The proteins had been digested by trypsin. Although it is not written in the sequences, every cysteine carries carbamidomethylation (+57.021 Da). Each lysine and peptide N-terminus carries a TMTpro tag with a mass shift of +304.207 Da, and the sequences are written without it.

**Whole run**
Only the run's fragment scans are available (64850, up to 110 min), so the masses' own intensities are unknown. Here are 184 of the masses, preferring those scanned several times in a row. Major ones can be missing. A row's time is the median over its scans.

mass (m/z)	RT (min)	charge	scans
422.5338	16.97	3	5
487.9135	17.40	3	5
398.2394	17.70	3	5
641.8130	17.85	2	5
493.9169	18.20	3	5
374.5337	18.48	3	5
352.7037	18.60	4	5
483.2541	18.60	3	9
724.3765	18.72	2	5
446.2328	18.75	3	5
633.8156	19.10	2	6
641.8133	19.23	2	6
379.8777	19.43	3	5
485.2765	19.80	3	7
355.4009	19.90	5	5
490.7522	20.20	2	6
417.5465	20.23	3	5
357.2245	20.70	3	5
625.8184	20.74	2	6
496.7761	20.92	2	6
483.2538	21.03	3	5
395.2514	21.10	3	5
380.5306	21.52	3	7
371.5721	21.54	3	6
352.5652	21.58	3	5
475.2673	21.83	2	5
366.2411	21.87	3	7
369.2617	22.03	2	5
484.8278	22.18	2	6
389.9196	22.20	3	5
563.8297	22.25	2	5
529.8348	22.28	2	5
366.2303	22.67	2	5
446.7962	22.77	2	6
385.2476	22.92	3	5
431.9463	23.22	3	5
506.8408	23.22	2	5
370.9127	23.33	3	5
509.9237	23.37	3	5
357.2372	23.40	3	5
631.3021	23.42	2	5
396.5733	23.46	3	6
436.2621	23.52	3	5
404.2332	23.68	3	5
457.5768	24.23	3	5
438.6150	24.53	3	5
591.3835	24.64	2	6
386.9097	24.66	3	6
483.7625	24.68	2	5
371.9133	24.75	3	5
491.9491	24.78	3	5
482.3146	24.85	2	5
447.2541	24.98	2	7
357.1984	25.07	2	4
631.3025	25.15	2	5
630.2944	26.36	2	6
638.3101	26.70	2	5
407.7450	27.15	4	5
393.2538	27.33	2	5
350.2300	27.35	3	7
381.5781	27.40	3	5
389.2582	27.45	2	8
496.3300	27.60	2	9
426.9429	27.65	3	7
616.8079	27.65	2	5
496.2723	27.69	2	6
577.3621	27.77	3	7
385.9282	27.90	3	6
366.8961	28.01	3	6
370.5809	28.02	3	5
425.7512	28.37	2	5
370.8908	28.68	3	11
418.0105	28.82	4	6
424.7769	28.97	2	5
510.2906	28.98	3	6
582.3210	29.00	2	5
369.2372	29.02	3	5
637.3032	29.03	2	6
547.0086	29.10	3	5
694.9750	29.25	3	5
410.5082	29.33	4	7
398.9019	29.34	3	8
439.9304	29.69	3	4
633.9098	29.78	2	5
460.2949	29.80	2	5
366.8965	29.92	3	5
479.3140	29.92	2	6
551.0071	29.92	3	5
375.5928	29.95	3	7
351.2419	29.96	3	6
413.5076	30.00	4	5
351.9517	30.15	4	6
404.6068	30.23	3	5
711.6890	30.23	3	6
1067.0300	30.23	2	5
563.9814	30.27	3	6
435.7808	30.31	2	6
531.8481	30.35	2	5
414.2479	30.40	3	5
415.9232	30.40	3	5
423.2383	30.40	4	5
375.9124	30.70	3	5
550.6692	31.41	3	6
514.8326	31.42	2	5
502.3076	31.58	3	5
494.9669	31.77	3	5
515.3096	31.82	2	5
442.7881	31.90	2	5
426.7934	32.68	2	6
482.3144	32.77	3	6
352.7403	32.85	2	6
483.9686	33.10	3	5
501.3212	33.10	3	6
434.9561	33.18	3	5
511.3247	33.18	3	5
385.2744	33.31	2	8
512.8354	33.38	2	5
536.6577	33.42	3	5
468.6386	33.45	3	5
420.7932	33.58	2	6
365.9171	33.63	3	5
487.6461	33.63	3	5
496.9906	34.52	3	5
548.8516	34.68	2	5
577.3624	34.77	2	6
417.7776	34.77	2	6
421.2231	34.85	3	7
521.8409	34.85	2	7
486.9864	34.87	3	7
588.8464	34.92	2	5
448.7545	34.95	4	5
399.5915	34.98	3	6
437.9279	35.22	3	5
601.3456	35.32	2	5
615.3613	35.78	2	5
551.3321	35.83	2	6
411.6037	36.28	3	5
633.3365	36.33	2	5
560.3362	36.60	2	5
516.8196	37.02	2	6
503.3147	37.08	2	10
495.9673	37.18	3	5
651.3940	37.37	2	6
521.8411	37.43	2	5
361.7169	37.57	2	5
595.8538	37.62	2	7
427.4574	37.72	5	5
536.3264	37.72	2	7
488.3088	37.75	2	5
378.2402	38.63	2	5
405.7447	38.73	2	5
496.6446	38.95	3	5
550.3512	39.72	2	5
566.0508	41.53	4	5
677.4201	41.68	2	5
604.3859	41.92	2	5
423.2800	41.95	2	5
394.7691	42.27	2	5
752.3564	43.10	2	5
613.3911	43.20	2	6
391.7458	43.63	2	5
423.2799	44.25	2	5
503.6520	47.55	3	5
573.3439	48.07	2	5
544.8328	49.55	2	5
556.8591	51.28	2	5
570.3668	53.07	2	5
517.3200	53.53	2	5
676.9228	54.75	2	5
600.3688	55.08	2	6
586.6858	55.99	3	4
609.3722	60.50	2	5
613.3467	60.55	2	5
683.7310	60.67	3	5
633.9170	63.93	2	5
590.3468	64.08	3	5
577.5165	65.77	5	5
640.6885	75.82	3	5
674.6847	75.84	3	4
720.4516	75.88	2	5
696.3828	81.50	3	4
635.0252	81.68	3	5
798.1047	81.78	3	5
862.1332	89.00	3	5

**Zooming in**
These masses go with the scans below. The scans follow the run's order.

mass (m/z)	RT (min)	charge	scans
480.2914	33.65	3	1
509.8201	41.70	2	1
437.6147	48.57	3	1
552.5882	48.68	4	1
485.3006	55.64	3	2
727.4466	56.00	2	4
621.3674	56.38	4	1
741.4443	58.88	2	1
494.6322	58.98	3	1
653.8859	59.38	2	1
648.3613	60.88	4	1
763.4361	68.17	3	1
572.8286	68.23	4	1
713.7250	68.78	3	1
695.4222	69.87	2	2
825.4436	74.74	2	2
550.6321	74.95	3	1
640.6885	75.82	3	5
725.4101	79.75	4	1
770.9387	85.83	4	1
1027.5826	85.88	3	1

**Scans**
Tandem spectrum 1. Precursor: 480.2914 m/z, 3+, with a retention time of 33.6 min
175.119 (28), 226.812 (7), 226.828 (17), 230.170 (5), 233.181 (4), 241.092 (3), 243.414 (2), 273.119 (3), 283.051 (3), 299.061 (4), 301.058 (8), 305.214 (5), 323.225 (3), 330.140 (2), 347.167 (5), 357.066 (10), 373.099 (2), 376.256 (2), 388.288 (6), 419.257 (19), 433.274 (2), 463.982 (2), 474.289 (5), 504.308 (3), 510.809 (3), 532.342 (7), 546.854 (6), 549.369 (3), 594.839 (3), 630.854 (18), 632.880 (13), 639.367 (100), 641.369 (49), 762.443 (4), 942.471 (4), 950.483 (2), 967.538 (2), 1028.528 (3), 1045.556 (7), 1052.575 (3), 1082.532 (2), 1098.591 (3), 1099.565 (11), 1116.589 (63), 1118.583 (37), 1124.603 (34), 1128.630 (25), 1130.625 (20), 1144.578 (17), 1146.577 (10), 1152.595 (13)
Fragment matches: y1 (175.119); y2-17 (273.119); intact tag (305.214); y3-17 (330.140); y3 (347.167); b1 (419.257); parent-18^3 (474.289); y6^2 (510.809); b2 (532.342); b4^2 (546.854); b6^2 (632.880); y4-17 (762.443)
Assignment: NLQKGDR
Probability correct: 55%

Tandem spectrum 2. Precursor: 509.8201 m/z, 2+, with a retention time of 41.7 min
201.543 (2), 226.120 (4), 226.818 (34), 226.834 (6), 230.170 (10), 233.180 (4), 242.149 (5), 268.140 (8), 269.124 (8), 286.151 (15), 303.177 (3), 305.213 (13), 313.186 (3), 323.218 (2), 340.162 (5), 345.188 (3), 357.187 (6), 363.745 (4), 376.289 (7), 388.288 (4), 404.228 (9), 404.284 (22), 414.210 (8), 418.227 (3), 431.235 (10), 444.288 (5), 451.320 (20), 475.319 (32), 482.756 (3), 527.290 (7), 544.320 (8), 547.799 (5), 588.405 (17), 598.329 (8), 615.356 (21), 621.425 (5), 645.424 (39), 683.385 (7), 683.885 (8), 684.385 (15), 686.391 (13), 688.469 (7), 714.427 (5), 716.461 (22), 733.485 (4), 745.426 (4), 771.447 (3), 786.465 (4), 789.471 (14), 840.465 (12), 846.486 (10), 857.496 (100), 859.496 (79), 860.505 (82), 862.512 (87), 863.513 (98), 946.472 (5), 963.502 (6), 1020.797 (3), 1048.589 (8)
Fragment matches: int. ALG (242.149); y2-17 (286.151); y2 (303.177); intact tag (305.213); int. ALGA (313.186); y3-17 (357.187); a1 (376.289); b1 (404.284); y4-17 (414.210); y4 (431.235); b2 (475.319); y5-17 (527.290); y5 (544.320); b3 (588.405); y6-17 (598.329); y6 (615.356); b4 (645.424); a5 (688.469); b5 (716.461)
Assignment: VALGAQR
Probability correct: 99%

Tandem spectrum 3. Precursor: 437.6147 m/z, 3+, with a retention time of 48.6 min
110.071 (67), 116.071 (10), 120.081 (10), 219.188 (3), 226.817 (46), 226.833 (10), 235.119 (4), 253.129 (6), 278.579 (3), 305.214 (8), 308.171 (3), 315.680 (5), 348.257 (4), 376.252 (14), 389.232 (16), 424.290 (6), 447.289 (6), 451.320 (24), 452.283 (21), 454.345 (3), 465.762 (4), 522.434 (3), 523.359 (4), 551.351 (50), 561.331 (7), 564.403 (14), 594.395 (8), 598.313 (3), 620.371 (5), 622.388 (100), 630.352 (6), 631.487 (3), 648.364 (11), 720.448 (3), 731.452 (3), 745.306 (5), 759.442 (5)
Fragment matches: intact tag (305.214); a1 (348.257); b1 (376.252); b2 (447.289); y1 (451.320); b3 (561.331); y2 (564.403); a4 (620.371); b4-18 (630.352); b4 (648.364)
Assignment: AANSVIK
Probability correct: 99%

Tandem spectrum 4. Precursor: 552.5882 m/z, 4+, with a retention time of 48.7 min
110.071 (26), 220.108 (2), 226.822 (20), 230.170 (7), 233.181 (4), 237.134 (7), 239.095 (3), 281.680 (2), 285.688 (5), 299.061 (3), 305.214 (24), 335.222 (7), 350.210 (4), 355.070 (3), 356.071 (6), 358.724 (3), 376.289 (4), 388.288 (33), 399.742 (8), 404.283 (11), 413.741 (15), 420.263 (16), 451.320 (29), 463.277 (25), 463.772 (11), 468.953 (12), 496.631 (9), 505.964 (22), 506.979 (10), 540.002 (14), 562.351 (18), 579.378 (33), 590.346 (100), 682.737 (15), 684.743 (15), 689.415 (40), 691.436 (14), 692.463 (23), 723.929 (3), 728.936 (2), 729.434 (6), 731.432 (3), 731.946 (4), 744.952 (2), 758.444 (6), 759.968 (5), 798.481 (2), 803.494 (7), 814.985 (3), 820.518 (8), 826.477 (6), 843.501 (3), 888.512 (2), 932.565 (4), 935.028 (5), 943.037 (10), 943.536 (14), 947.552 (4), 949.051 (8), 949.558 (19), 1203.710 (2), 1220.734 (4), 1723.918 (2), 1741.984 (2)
Fragment matches: immonium H (110.071); int. VH (237.134); y2-17^2 (281.680); intact tag (305.214); a1 (376.289); b1 (404.283); b5^2 (413.741); b6^3 (420.263); y1 (451.320); b7^3 (463.277); b8^3 (505.964); y7^3 (506.979); y8^3 (540.002); a3 (562.351); y2 (579.378); b3 (590.346); b4 (689.415); y6^2 (691.436); y3 (692.463); b8^2 (758.444); y7^2 (759.968); a5 (798.481); y4-17 (803.494); b9^2 (814.985); y4 (820.518); b5 (826.477); y5 (949.558)
Assignment: VADVHKEQLQK
Probability correct: 99%

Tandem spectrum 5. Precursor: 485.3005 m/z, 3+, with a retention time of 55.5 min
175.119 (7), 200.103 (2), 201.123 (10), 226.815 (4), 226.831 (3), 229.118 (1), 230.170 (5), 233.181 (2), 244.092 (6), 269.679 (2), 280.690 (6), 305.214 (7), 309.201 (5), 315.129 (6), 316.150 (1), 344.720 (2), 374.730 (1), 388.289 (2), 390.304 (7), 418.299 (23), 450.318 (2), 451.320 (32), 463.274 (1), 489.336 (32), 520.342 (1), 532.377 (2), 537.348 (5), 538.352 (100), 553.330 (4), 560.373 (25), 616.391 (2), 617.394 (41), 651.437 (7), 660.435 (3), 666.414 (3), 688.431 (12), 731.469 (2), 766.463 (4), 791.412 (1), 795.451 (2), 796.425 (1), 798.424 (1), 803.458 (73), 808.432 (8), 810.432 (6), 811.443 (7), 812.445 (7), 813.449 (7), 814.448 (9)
Fragment matches: int. AAG (200.103); int. IS (201.123); int. DI (229.118); int. GAD (244.092); y2^2 (269.679); intact tag (305.214); int. AGAD (315.129); int. DIS (316.150); y4-18^2 (374.730); a1 (390.304); b1 (418.299); y1 (451.320); b2 (489.336); y2-18 (520.342); a3 (532.377); y2 (538.352); b3 (560.373); b4 (617.394); y3 (651.437); a5 (660.435); b5 (688.431); y4 (766.463); b6 (803.458)
Assignment: IAAGADISK
Probability correct: 99%

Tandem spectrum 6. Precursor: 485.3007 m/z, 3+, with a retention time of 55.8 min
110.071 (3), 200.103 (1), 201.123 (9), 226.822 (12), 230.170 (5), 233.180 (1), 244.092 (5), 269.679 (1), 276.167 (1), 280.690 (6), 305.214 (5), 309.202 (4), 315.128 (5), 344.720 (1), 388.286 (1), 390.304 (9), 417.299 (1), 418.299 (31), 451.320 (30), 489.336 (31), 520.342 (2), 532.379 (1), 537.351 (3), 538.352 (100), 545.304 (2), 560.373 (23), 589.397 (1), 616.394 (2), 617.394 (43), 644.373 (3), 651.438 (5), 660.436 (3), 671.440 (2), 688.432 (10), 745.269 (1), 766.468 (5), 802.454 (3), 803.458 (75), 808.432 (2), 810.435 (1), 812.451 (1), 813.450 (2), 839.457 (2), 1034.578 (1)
Same precursor as scan 5 and at about the same time. Recurring here: that scan's b4, b5, b6, y1, y2, y2^2, y3 and y4.
Fragment matches: int. AAG (200.103); int. IS (201.123); int. GAD (244.092); y2^2 (269.679); intact tag (305.214); int. AGAD (315.128); a1 (390.304); b1 (418.299); y1 (451.320); b2 (489.336); y2-18 (520.342); a3 (532.379); y2 (538.352); b3 (560.373); a4 (589.397); b4 (617.394); y3 (651.438); a5 (660.436); b5 (688.432); y4 (766.468); b6 (803.458)
Assignment: IAAGADISK
Probability correct: 99%

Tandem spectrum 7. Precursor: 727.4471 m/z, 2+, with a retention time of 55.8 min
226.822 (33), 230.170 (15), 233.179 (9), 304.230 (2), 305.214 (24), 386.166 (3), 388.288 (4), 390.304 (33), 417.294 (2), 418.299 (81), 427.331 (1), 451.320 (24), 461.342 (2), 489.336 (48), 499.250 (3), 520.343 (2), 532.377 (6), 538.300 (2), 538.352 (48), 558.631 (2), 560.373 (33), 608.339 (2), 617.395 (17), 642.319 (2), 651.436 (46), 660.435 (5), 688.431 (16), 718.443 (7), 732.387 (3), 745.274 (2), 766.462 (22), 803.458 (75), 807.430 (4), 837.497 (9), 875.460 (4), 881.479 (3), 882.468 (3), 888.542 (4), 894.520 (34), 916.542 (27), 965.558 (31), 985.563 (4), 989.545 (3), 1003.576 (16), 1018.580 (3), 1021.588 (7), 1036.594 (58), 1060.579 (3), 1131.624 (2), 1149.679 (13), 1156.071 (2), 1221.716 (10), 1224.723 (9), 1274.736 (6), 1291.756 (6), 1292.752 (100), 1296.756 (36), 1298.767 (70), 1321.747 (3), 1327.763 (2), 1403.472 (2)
The same neutral mass as scan 5, in a different charge state and at about the same time. The peaks in common include that scan's b3, b4, b5, b6, y1, y2, y3 and y4.
Fragment matches: intact tag (305.214); a1 (390.304); b1 (418.299); y1 (451.320); a2 (461.342); b2 (489.336); y2-18 (520.343); a3 (532.377); y2 (538.352); b3 (560.373); b4 (617.395); y3 (651.436); a5 (660.435); b5 (688.431); parent-18^2 (718.443); y4 (766.462); b6 (803.458); y5 (837.497); a7 (888.542); y6 (894.520); b7 (916.542); y7 (965.558); b8-18 (985.563); b8 (1003.576); y8-18 (1018.580); y8 (1036.594)
Assignment: IAAGADISK
Probability correct: 99%

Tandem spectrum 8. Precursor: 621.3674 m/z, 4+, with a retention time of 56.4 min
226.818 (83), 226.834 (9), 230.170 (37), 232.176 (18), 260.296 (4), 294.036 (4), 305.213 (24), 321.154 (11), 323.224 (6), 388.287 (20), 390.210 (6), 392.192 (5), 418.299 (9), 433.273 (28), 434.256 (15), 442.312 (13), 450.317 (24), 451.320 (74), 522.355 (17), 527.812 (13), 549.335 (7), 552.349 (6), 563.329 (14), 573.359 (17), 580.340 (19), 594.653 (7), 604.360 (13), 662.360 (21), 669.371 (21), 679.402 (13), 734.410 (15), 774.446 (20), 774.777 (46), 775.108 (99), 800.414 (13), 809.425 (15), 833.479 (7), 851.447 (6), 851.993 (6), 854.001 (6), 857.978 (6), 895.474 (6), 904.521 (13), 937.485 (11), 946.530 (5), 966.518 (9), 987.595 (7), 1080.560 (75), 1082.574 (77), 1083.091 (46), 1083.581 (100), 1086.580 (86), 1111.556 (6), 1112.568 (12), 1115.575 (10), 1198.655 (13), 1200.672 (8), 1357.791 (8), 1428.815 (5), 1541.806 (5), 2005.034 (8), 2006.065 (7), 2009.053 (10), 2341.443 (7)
Fragment matches: intact tag (305.213); b1 (434.256); y2^2 (442.312); y1 (451.320); b4^2 (527.812); b5^2 (563.329); y4^2 (573.359); b7^2 (669.371); y6^2 (679.402); b9^2 (800.414); y9-18^2 (987.595); y6 (1357.791); y7 (1428.815)
Assignment: EGMKAPDFDKK
Probability correct: 99%

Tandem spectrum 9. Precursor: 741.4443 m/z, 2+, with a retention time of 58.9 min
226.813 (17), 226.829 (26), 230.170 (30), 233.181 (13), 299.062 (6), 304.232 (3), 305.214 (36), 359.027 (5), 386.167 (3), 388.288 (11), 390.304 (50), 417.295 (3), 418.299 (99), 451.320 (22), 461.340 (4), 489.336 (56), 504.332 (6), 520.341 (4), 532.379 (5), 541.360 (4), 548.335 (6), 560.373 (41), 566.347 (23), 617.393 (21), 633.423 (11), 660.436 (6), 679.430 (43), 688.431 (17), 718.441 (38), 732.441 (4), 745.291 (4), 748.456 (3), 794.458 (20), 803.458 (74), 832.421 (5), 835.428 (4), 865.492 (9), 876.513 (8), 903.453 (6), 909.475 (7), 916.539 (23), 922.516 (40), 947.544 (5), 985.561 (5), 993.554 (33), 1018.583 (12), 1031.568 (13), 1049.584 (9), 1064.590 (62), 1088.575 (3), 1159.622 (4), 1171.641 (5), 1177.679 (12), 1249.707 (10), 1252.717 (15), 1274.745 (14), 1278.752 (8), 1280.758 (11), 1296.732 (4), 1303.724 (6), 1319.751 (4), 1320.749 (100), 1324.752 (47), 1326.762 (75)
Compared with scan 6, the neutral mass is about 27.99 Da heavier. Shared peaks include that scan's b1, b2, b3, b4, b5, b6 and y1. Moved by the same mass: that scan's y2 to 566.347, y3 to 679.430, y4 to 794.458.
Fragment matches: intact tag (305.214); a1 (390.304); b1 (418.299); y1 (451.320); a2 (461.340); b2 (489.336); a3 (532.379); y2-18 (548.335); b3 (560.373); y2 (566.347); b4 (617.393); a5 (660.436); y3 (679.430); b5 (688.431); parent-18^2 (732.441); y4 (794.458); b6 (803.458); y5 (865.492); b7 (916.539); y6 (922.516); y7 (993.554); b8 (1031.568); y8 (1064.590)
Assignment: IAAGADIS(+27.99)K
Probability correct: 90%

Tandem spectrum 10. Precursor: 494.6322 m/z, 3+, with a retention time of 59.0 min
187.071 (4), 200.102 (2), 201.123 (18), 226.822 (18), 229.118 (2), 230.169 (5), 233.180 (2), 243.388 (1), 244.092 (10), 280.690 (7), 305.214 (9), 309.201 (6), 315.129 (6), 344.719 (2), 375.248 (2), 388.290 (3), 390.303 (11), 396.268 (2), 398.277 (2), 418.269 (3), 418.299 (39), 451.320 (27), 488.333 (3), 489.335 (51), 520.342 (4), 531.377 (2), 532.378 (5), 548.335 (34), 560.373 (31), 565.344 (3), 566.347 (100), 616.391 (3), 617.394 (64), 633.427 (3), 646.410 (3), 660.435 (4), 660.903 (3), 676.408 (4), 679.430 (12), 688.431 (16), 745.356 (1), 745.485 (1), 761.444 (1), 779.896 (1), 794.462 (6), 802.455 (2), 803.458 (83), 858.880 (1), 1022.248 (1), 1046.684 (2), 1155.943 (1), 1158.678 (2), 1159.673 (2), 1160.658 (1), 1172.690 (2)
Same neutral mass as scan 9, at another charge and at about the same time. The peaks in common include that scan's b3, b4, b5, b6, y1, y2, y3 and y4.
Fragment matches: int. AD (187.071); int. AAG (200.102); int. DI-28 (201.123); int. DI (229.118); int. GAD (244.092); intact tag (305.214); int. AGAD (315.129); a1 (390.303); b1 (418.299); y1 (451.320); b2 (489.335); a3 (532.378); y2-18 (548.335); b3 (560.373); y2 (566.347); b4 (617.394); a5 (660.435); y3 (679.430); b5 (688.431); y4 (794.462); b6 (803.458)
Assignment: IAAGADIS(+27.99)K
Probability correct: 90%

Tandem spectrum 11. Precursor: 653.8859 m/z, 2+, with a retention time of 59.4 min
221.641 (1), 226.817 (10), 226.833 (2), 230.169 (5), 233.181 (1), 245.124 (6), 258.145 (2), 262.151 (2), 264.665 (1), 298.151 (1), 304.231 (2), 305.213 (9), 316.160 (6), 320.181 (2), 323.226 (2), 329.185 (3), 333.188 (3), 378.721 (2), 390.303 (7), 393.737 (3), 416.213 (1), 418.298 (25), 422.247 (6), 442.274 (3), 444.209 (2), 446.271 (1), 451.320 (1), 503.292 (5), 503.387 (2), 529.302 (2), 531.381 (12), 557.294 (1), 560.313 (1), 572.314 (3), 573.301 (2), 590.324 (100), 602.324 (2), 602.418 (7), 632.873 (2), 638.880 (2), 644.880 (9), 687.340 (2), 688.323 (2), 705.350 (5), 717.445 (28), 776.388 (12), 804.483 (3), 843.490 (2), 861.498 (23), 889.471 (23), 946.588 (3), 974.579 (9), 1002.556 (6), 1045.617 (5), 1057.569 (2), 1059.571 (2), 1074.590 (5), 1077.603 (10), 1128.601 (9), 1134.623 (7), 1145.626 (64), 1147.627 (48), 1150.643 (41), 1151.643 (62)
Fragment matches: y2-17 (245.124); int. SGL (258.145); y2 (262.151); intact tag (305.213); y3-17 (316.160); y3 (333.188); a1 (390.303); b1 (418.298); y4 (446.271); y5 (503.292); a2 (503.387); b2 (531.381); y6-18 (572.314); y6-17 (573.301); y6 (590.324); b3 (602.418); parent-18^2 (644.880); y7-18 (687.340); y7-17 (688.323); y7 (705.350); b4 (717.445); y8 (776.388); b5 (804.483); b6-18 (843.490); b6 (861.498); y9 (889.471); a7 (946.588); b7 (974.579); b8 (1045.617)
Assignment: LIADSGLASR
Probability correct: 99%

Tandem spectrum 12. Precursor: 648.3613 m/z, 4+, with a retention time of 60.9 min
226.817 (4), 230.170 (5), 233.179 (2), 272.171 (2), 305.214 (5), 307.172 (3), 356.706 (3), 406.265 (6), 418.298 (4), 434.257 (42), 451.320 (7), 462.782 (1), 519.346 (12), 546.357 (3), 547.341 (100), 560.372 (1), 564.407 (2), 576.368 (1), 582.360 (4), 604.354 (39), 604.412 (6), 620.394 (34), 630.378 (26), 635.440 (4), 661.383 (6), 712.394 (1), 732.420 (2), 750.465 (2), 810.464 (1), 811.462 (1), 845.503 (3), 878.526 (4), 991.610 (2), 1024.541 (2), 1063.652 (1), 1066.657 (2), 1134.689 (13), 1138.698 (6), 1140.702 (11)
Fragment matches: intact tag (305.214); b3^2 (307.172); b4^2 (356.706); y1 (451.320); b6^2 (462.782); y2 (582.360)
Assignment: NGHVVIAGDGQATLGNTVMK
Probability correct: 90%

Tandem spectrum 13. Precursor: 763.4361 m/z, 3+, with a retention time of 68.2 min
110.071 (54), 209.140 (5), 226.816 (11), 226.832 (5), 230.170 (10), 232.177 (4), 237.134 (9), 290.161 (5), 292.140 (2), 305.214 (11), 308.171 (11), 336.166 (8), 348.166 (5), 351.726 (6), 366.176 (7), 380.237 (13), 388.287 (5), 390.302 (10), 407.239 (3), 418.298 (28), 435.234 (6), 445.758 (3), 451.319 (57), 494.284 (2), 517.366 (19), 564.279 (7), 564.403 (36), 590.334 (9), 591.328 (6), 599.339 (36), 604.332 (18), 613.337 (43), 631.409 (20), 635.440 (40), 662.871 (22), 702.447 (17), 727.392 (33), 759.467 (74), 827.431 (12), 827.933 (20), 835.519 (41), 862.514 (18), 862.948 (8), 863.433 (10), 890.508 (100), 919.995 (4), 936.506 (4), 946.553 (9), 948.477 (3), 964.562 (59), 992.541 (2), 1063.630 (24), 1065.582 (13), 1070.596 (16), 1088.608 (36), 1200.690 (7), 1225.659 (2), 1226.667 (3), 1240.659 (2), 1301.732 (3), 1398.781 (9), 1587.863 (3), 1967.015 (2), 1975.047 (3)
Fragment matches: immonium H (110.071); int. HV-28 (209.140); int. HV (237.134); intact tag (305.214); int. PTH (336.166); int. HVE-18 (348.166); int. HVE (366.176); a1 (390.302); b1 (418.298); int. PTHV (435.234); y1 (451.319); b2 (517.366); int. PTHVE (564.279); y2 (564.403); b9-18^2 (604.332); b9^2 (613.337); b3 (631.409); y3 (635.440); b10^2 (662.871); b4 (702.447); b11^2 (727.392); b5 (759.467); b13^2 (827.431); b13^2 M+1 (827.933); y5 (835.519); a6 (862.514); b14^2 (862.948); b6 (890.508); y6-18 (946.553); y6 (964.562); y7 (1063.630); b8-18 (1070.596); b8 (1088.608); y8 (1200.690); b9 (1225.659); y9 (1301.732); y10 (1398.781)
Assignment: LVNAGMPTHVEAEALK
Probability correct: 99%

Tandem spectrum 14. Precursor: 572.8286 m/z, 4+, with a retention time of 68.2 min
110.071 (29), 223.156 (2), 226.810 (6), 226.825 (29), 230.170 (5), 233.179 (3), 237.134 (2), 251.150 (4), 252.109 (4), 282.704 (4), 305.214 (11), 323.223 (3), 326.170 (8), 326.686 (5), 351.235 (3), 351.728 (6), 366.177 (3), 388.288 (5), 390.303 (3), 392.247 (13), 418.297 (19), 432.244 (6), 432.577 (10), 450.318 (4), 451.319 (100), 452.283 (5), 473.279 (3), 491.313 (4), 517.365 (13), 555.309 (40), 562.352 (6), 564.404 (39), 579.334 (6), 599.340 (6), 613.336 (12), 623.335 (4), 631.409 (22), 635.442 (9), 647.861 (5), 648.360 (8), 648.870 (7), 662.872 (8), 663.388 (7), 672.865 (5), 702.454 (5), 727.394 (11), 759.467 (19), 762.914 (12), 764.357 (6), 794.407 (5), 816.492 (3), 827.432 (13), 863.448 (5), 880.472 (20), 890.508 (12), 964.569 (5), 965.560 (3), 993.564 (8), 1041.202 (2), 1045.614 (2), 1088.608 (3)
The same neutral mass as scan 13, in a different charge state and at about the same time. Recurring here: scan 13's b9^2, b10^2, b11^2, b13^2, y1, y2, y3 and y6.
Fragment matches: immonium H (110.071); int. HV (237.134); y2^2 (282.704); intact tag (305.214); int. HVE (366.177); a1 (390.303); b1 (418.297); y1 (451.319); b2 (517.365); y2 (564.404); b9^2 (613.336); b3 (631.409); y3 (635.442); b10^2 (662.872); b4 (702.454); b11^2 (727.394); b5 (759.467); b12^2 (762.914); b13^2 (827.432); b6 (890.508); y6 (964.569); y7-18 (1045.614); b8 (1088.608)
Assignment: LVNAGMPTHVEAEALK
Probability correct: 99%

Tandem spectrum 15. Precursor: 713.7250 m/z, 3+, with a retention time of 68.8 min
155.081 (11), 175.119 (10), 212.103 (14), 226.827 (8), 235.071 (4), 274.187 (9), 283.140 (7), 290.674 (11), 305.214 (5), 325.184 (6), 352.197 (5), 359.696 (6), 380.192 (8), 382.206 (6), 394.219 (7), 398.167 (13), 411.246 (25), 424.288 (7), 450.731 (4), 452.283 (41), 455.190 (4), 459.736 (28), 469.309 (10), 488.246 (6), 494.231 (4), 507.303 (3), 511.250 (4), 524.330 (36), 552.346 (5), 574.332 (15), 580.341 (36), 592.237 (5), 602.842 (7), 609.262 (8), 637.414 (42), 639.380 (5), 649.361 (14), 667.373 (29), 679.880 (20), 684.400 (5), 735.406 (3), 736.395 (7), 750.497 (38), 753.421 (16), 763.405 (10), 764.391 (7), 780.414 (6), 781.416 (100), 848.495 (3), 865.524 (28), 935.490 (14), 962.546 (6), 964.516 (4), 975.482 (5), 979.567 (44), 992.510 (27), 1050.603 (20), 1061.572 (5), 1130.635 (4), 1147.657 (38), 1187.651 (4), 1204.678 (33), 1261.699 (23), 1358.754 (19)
Fragment matches: int. PG (155.081); y1 (175.119); int. NP (212.103); y2 (274.187); int. PAN (283.140); intact tag (305.214); int. PGGPA (380.192); y3-17 (394.219); int. PAND (398.167); y3 (411.246); a1 (424.288); b1 (452.283); y4-17 (507.303); int. PANDI (511.250); y4 (524.330); a2 (552.346); y10^2 (574.332); b2 (580.341); y11^2 (602.842); y5 (637.414); a3 (639.380); b3-18 (649.361); b3 (667.373); y13^2 (679.880); y6 (750.497); a4 (753.421); b4-18 (763.405); b4-17 (764.391); y15^2 (780.414); b4 (781.416); y7-17 (848.495); y7 (865.524); b6 (935.490); y8-17 (962.546); a7 (964.516); b7-17 (975.482); y8 (979.567); b7 (992.510); y9 (1050.603); y10-17 (1130.635); y10 (1147.657); y11-17 (1187.651); y11 (1204.678); y12 (1261.699); y13 (1358.754)
Assignment: FQSNPGGPANDIILHVR
Probability correct: 99%

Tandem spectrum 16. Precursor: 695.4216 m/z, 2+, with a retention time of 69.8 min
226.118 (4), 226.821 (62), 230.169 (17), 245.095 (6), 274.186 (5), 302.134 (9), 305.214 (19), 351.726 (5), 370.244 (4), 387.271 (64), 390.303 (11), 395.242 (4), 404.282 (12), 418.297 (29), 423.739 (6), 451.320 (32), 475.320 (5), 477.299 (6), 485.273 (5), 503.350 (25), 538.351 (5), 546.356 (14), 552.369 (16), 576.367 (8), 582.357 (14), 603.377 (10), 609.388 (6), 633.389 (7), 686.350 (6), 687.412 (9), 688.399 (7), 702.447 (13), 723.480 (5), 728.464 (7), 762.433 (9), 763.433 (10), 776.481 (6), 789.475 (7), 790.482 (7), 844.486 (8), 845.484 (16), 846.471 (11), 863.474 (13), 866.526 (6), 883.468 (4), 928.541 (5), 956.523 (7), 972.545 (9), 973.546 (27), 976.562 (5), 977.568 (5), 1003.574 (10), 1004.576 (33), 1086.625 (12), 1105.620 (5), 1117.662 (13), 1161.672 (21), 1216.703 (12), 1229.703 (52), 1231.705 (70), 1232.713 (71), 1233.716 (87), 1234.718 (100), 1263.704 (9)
Fragment matches: y2 (274.186); intact tag (305.214); y3-17 (370.244); y3 (387.271); a1 (390.303); b1 (418.297); y4-17 (485.273); b2 (546.356); b3 (603.377); y6 (688.399); b4 (702.447); b5 (789.475); y8 (844.486); y9 (972.545); b7 (1003.574)
Assignment: LQGVSVDLVR
Probability correct: 99%

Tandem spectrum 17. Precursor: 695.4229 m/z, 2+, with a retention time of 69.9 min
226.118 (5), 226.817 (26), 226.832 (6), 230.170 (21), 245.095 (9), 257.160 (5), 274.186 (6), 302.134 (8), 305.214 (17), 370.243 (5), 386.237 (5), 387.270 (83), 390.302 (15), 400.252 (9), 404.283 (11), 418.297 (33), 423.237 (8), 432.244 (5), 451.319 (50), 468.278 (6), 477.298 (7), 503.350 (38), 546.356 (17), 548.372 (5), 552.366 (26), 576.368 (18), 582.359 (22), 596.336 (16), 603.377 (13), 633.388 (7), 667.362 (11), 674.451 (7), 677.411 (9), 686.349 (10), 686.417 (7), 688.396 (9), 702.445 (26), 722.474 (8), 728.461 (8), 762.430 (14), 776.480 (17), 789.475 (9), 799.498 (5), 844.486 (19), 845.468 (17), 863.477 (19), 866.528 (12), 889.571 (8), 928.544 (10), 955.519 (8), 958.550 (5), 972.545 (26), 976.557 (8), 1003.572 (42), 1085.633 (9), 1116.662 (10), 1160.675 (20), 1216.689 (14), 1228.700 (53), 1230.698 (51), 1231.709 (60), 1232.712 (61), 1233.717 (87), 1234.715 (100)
Same precursor as scan 16 and at about the same time. Shared peaks include that scan's b4, b5, b7, y2, y3, y6, y8 and y9.
Fragment matches: y2-17 (257.160); y2 (274.186); int. SVD (302.134); intact tag (305.214); y3-17 (370.243); y3 (387.270); a1 (390.302); b1 (418.297); b2 (546.356); b3 (603.377); a4 (674.451); parent-18^2 (686.417); y6 (688.396); b4 (702.445); b5 (789.475); y8 (844.486); y9-17 (955.519); y9 (972.545); b7 (1003.572); b8 (1116.662)
Assignment: LQGVSVDLVR
Probability correct: 99%

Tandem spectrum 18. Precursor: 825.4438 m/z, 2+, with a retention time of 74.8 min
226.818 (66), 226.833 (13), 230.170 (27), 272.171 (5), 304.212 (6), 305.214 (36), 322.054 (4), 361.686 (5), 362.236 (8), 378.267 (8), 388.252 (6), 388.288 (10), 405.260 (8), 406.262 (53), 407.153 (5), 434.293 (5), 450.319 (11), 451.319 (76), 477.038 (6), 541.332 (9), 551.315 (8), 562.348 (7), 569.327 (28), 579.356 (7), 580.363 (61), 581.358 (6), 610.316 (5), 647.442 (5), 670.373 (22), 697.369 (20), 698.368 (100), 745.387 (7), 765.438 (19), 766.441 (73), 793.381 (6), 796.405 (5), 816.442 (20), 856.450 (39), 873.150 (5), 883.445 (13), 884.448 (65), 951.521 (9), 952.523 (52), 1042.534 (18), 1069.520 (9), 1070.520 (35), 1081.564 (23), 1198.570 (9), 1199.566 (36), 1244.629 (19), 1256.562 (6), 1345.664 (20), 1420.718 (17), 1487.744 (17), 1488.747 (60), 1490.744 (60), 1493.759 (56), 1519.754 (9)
Fragment matches: intact tag (305.214); a1 (378.267); b1 (406.262); y1-17 (434.293); y1 (451.319); a2 (541.332); b2-18 (551.315); y2-18 (562.348); b2 (569.327); y2 (580.363); a3 (670.373); b3 (698.368); y3 (766.441); parent-18^2 (816.442); a4 (856.450); b4 (884.448); y4 (952.523); a5 (1042.534); b5 (1070.520); y5 (1081.564); b6 (1199.566); y6 (1244.629)
Assignment: TYEWWEK
Probability correct: 99%

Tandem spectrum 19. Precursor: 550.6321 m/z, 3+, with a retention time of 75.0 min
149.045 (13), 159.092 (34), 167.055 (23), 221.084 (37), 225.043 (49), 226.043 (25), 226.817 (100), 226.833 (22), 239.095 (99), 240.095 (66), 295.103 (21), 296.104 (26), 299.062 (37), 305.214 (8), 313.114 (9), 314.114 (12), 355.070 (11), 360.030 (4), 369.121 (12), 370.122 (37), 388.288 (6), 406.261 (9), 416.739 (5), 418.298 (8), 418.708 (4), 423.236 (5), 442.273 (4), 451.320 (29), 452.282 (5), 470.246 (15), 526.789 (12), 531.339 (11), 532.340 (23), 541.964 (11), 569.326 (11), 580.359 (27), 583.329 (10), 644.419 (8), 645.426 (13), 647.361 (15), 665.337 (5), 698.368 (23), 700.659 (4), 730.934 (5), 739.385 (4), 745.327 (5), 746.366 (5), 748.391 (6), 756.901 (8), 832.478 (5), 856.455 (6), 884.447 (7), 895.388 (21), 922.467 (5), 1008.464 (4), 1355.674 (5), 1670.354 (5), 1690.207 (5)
Same neutral mass as scan 18, at another charge and at about the same time. Recurring here: scan 18's b1, b2, b3, b4, y1 and y2.
Fragment matches: immonium W (159.092); intact tag (305.214); b1 (406.261); y1 (451.320); b2 (569.326); y2 (580.359); b3 (698.368); a4 (856.455); b4 (884.447)
Assignment: TYEWWEK
Probability correct: 90%

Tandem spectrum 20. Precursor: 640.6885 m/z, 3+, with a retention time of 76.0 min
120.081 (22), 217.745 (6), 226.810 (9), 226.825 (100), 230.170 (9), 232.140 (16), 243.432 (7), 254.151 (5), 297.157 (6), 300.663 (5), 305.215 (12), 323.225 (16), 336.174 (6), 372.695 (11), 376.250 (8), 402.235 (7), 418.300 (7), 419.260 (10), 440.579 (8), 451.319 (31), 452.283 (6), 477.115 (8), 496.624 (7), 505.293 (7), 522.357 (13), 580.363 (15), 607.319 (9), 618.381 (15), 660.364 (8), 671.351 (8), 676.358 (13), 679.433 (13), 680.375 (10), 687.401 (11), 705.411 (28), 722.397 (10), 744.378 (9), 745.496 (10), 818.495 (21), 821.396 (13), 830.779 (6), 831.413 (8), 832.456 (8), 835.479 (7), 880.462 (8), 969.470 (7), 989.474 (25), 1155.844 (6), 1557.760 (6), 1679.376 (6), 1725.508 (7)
Fragment matches: immonium F (120.081); y2 (232.140); intact tag (305.215); y6^2 (372.695); b1 (376.250); b2 (505.293); y5 (607.319); b3 (618.381); b4-18 (687.401); b4 (705.411); y6 (744.378); b5 (818.495); y7 (831.413); y9 (989.474)
Assignment: AELSLIGTSHFIDGR
Probability correct: 99%

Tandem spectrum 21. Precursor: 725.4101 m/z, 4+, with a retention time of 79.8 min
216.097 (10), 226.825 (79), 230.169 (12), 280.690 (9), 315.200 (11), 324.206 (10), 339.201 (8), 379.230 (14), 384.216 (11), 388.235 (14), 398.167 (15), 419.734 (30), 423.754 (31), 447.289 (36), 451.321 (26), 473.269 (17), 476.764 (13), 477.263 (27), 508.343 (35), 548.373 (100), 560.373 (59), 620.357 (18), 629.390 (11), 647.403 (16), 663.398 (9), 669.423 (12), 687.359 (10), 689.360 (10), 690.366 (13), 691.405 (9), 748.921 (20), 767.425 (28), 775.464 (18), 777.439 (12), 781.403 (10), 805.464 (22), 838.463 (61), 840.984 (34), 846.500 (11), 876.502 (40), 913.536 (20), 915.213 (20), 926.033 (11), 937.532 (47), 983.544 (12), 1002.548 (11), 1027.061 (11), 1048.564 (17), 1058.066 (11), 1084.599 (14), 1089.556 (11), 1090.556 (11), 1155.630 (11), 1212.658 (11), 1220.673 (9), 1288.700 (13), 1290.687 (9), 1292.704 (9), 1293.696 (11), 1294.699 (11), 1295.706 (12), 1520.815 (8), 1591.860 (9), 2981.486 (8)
Fragment matches: b2 (447.289); y1 (451.321); y2 (508.343); b3 (560.373); b4-18 (629.390); b4 (647.403); y9^2 (691.405); y10^2 (748.921); b5 (775.464); y11^2 (805.464); y12^2 (840.984); b6 (846.500); y13^2 (876.502); y5 (913.536); y14^2 (926.033); y15^2 (983.544); y16^2 (1027.061); b8 (1048.564); b18^2 (1058.066)
Assignment: AAISQASDVAALDNVRVEYLGK
Probability correct: 99%

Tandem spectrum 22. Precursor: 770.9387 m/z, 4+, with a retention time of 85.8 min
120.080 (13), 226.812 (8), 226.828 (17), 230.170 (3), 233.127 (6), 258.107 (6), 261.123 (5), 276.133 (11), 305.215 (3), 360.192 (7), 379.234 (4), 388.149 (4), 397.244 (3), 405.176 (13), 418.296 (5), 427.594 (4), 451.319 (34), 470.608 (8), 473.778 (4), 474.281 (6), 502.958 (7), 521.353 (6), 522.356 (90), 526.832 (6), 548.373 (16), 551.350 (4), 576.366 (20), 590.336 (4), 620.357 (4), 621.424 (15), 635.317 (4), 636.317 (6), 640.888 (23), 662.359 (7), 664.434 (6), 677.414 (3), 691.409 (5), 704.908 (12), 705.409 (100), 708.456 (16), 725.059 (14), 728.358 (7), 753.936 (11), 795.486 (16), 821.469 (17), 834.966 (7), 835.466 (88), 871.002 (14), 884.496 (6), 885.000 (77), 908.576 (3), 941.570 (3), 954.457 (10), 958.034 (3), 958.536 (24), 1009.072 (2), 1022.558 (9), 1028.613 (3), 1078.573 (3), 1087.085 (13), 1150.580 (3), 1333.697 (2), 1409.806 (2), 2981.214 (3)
Fragment matches: immonium F (120.080); int. PY-28 (233.127); int. QE (258.107); int. PY (261.123); int. FQ (276.133); intact tag (305.215); int. PYV (360.192); int. FQE (405.176); b1 (418.296); y1 (451.319); y2 (522.356); b4^2 (526.832); b5^2 (576.366); b3 (620.357); y3 (621.424); int. PYVFQ (635.317); b6^2 (640.888); b7^2 (705.409); y4 (708.456); b8^2 (753.936); y5 (795.486); b9^2 (835.466); b10^2 (885.000); y6 (908.576); b11^2 (958.536); b12^2 (1022.558); b13-17^2 (1078.573); b13^2 (1087.085); b7 (1409.806)
Assignment: LSDKVEEPYVFQELSSVAK
Probability correct: 99%

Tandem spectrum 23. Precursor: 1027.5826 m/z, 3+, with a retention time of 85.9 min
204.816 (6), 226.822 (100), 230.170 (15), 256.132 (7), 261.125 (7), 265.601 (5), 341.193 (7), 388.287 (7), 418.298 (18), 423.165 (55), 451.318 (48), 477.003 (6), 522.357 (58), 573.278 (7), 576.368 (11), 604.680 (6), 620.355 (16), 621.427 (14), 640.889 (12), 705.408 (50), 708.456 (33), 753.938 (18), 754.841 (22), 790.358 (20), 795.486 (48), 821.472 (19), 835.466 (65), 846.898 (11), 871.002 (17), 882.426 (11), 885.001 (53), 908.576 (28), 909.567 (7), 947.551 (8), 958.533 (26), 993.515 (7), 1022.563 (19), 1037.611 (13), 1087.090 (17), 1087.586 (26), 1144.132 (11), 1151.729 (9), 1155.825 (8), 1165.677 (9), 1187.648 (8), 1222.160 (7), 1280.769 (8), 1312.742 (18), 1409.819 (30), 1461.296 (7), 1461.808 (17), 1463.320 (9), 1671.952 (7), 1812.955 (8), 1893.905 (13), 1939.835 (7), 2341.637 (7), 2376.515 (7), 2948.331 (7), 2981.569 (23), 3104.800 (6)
Same neutral mass as scan 22, at another charge and at about the same time. The peaks in common include that scan's b12^2, b13^2, y1, y2, y3, y4, y5 and y6.
Fragment matches: int. PY (261.125); b1 (418.298); y1 (451.318); y2 (522.357); b5^2 (576.368); b3 (620.355); y3 (621.427); b6^2 (640.889); b7^2 (705.408); y4 (708.456); b8^2 (753.938); y5 (795.486); b9^2 (835.466); b10^2 (885.001); y6 (908.576); b11^2 (958.533); b12^2 (1022.563); y7 (1037.611); b13^2 (1087.090); b13^2 M+1 (1087.586); b5 (1151.729); y8 (1165.677); b16-17^2 (1222.160); b6 (1280.769); y9 (1312.742); b7 (1409.819)
Assignment: LSDKVEEPYVFQELSSVAK
Probability correct: 99%

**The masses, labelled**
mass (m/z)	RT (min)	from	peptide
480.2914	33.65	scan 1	NLQKGDR (uncertain)
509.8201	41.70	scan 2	VALGAQR
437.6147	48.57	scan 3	AANSVIK
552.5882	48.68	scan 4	VADVHKEQLQK
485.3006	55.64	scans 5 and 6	IAAGADISK
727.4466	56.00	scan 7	IAAGADISK
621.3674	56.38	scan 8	EGMKAPDFDKK
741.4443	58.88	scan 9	IAAGADIS(+27.99)K
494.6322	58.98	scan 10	IAAGADIS(+27.99)K
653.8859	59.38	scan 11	LIADSGLASR
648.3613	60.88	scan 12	NGHVVIAGDGQATLGNTVMK
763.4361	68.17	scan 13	LVNAGMPTHVEAEALK
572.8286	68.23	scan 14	LVNAGMPTHVEAEALK
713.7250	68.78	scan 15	FQSNPGGPANDIILHVR
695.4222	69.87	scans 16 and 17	LQGVSVDLVR
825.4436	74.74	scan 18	TYEWWEK
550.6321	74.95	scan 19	TYEWWEK
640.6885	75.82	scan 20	AELSLIGTSHFIDGR
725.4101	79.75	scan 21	AAISQASDVAALDNVRVEYLGK
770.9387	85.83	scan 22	LSDKVEEPYVFQELSSVAK
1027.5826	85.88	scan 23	LSDKVEEPYVFQELSSVAK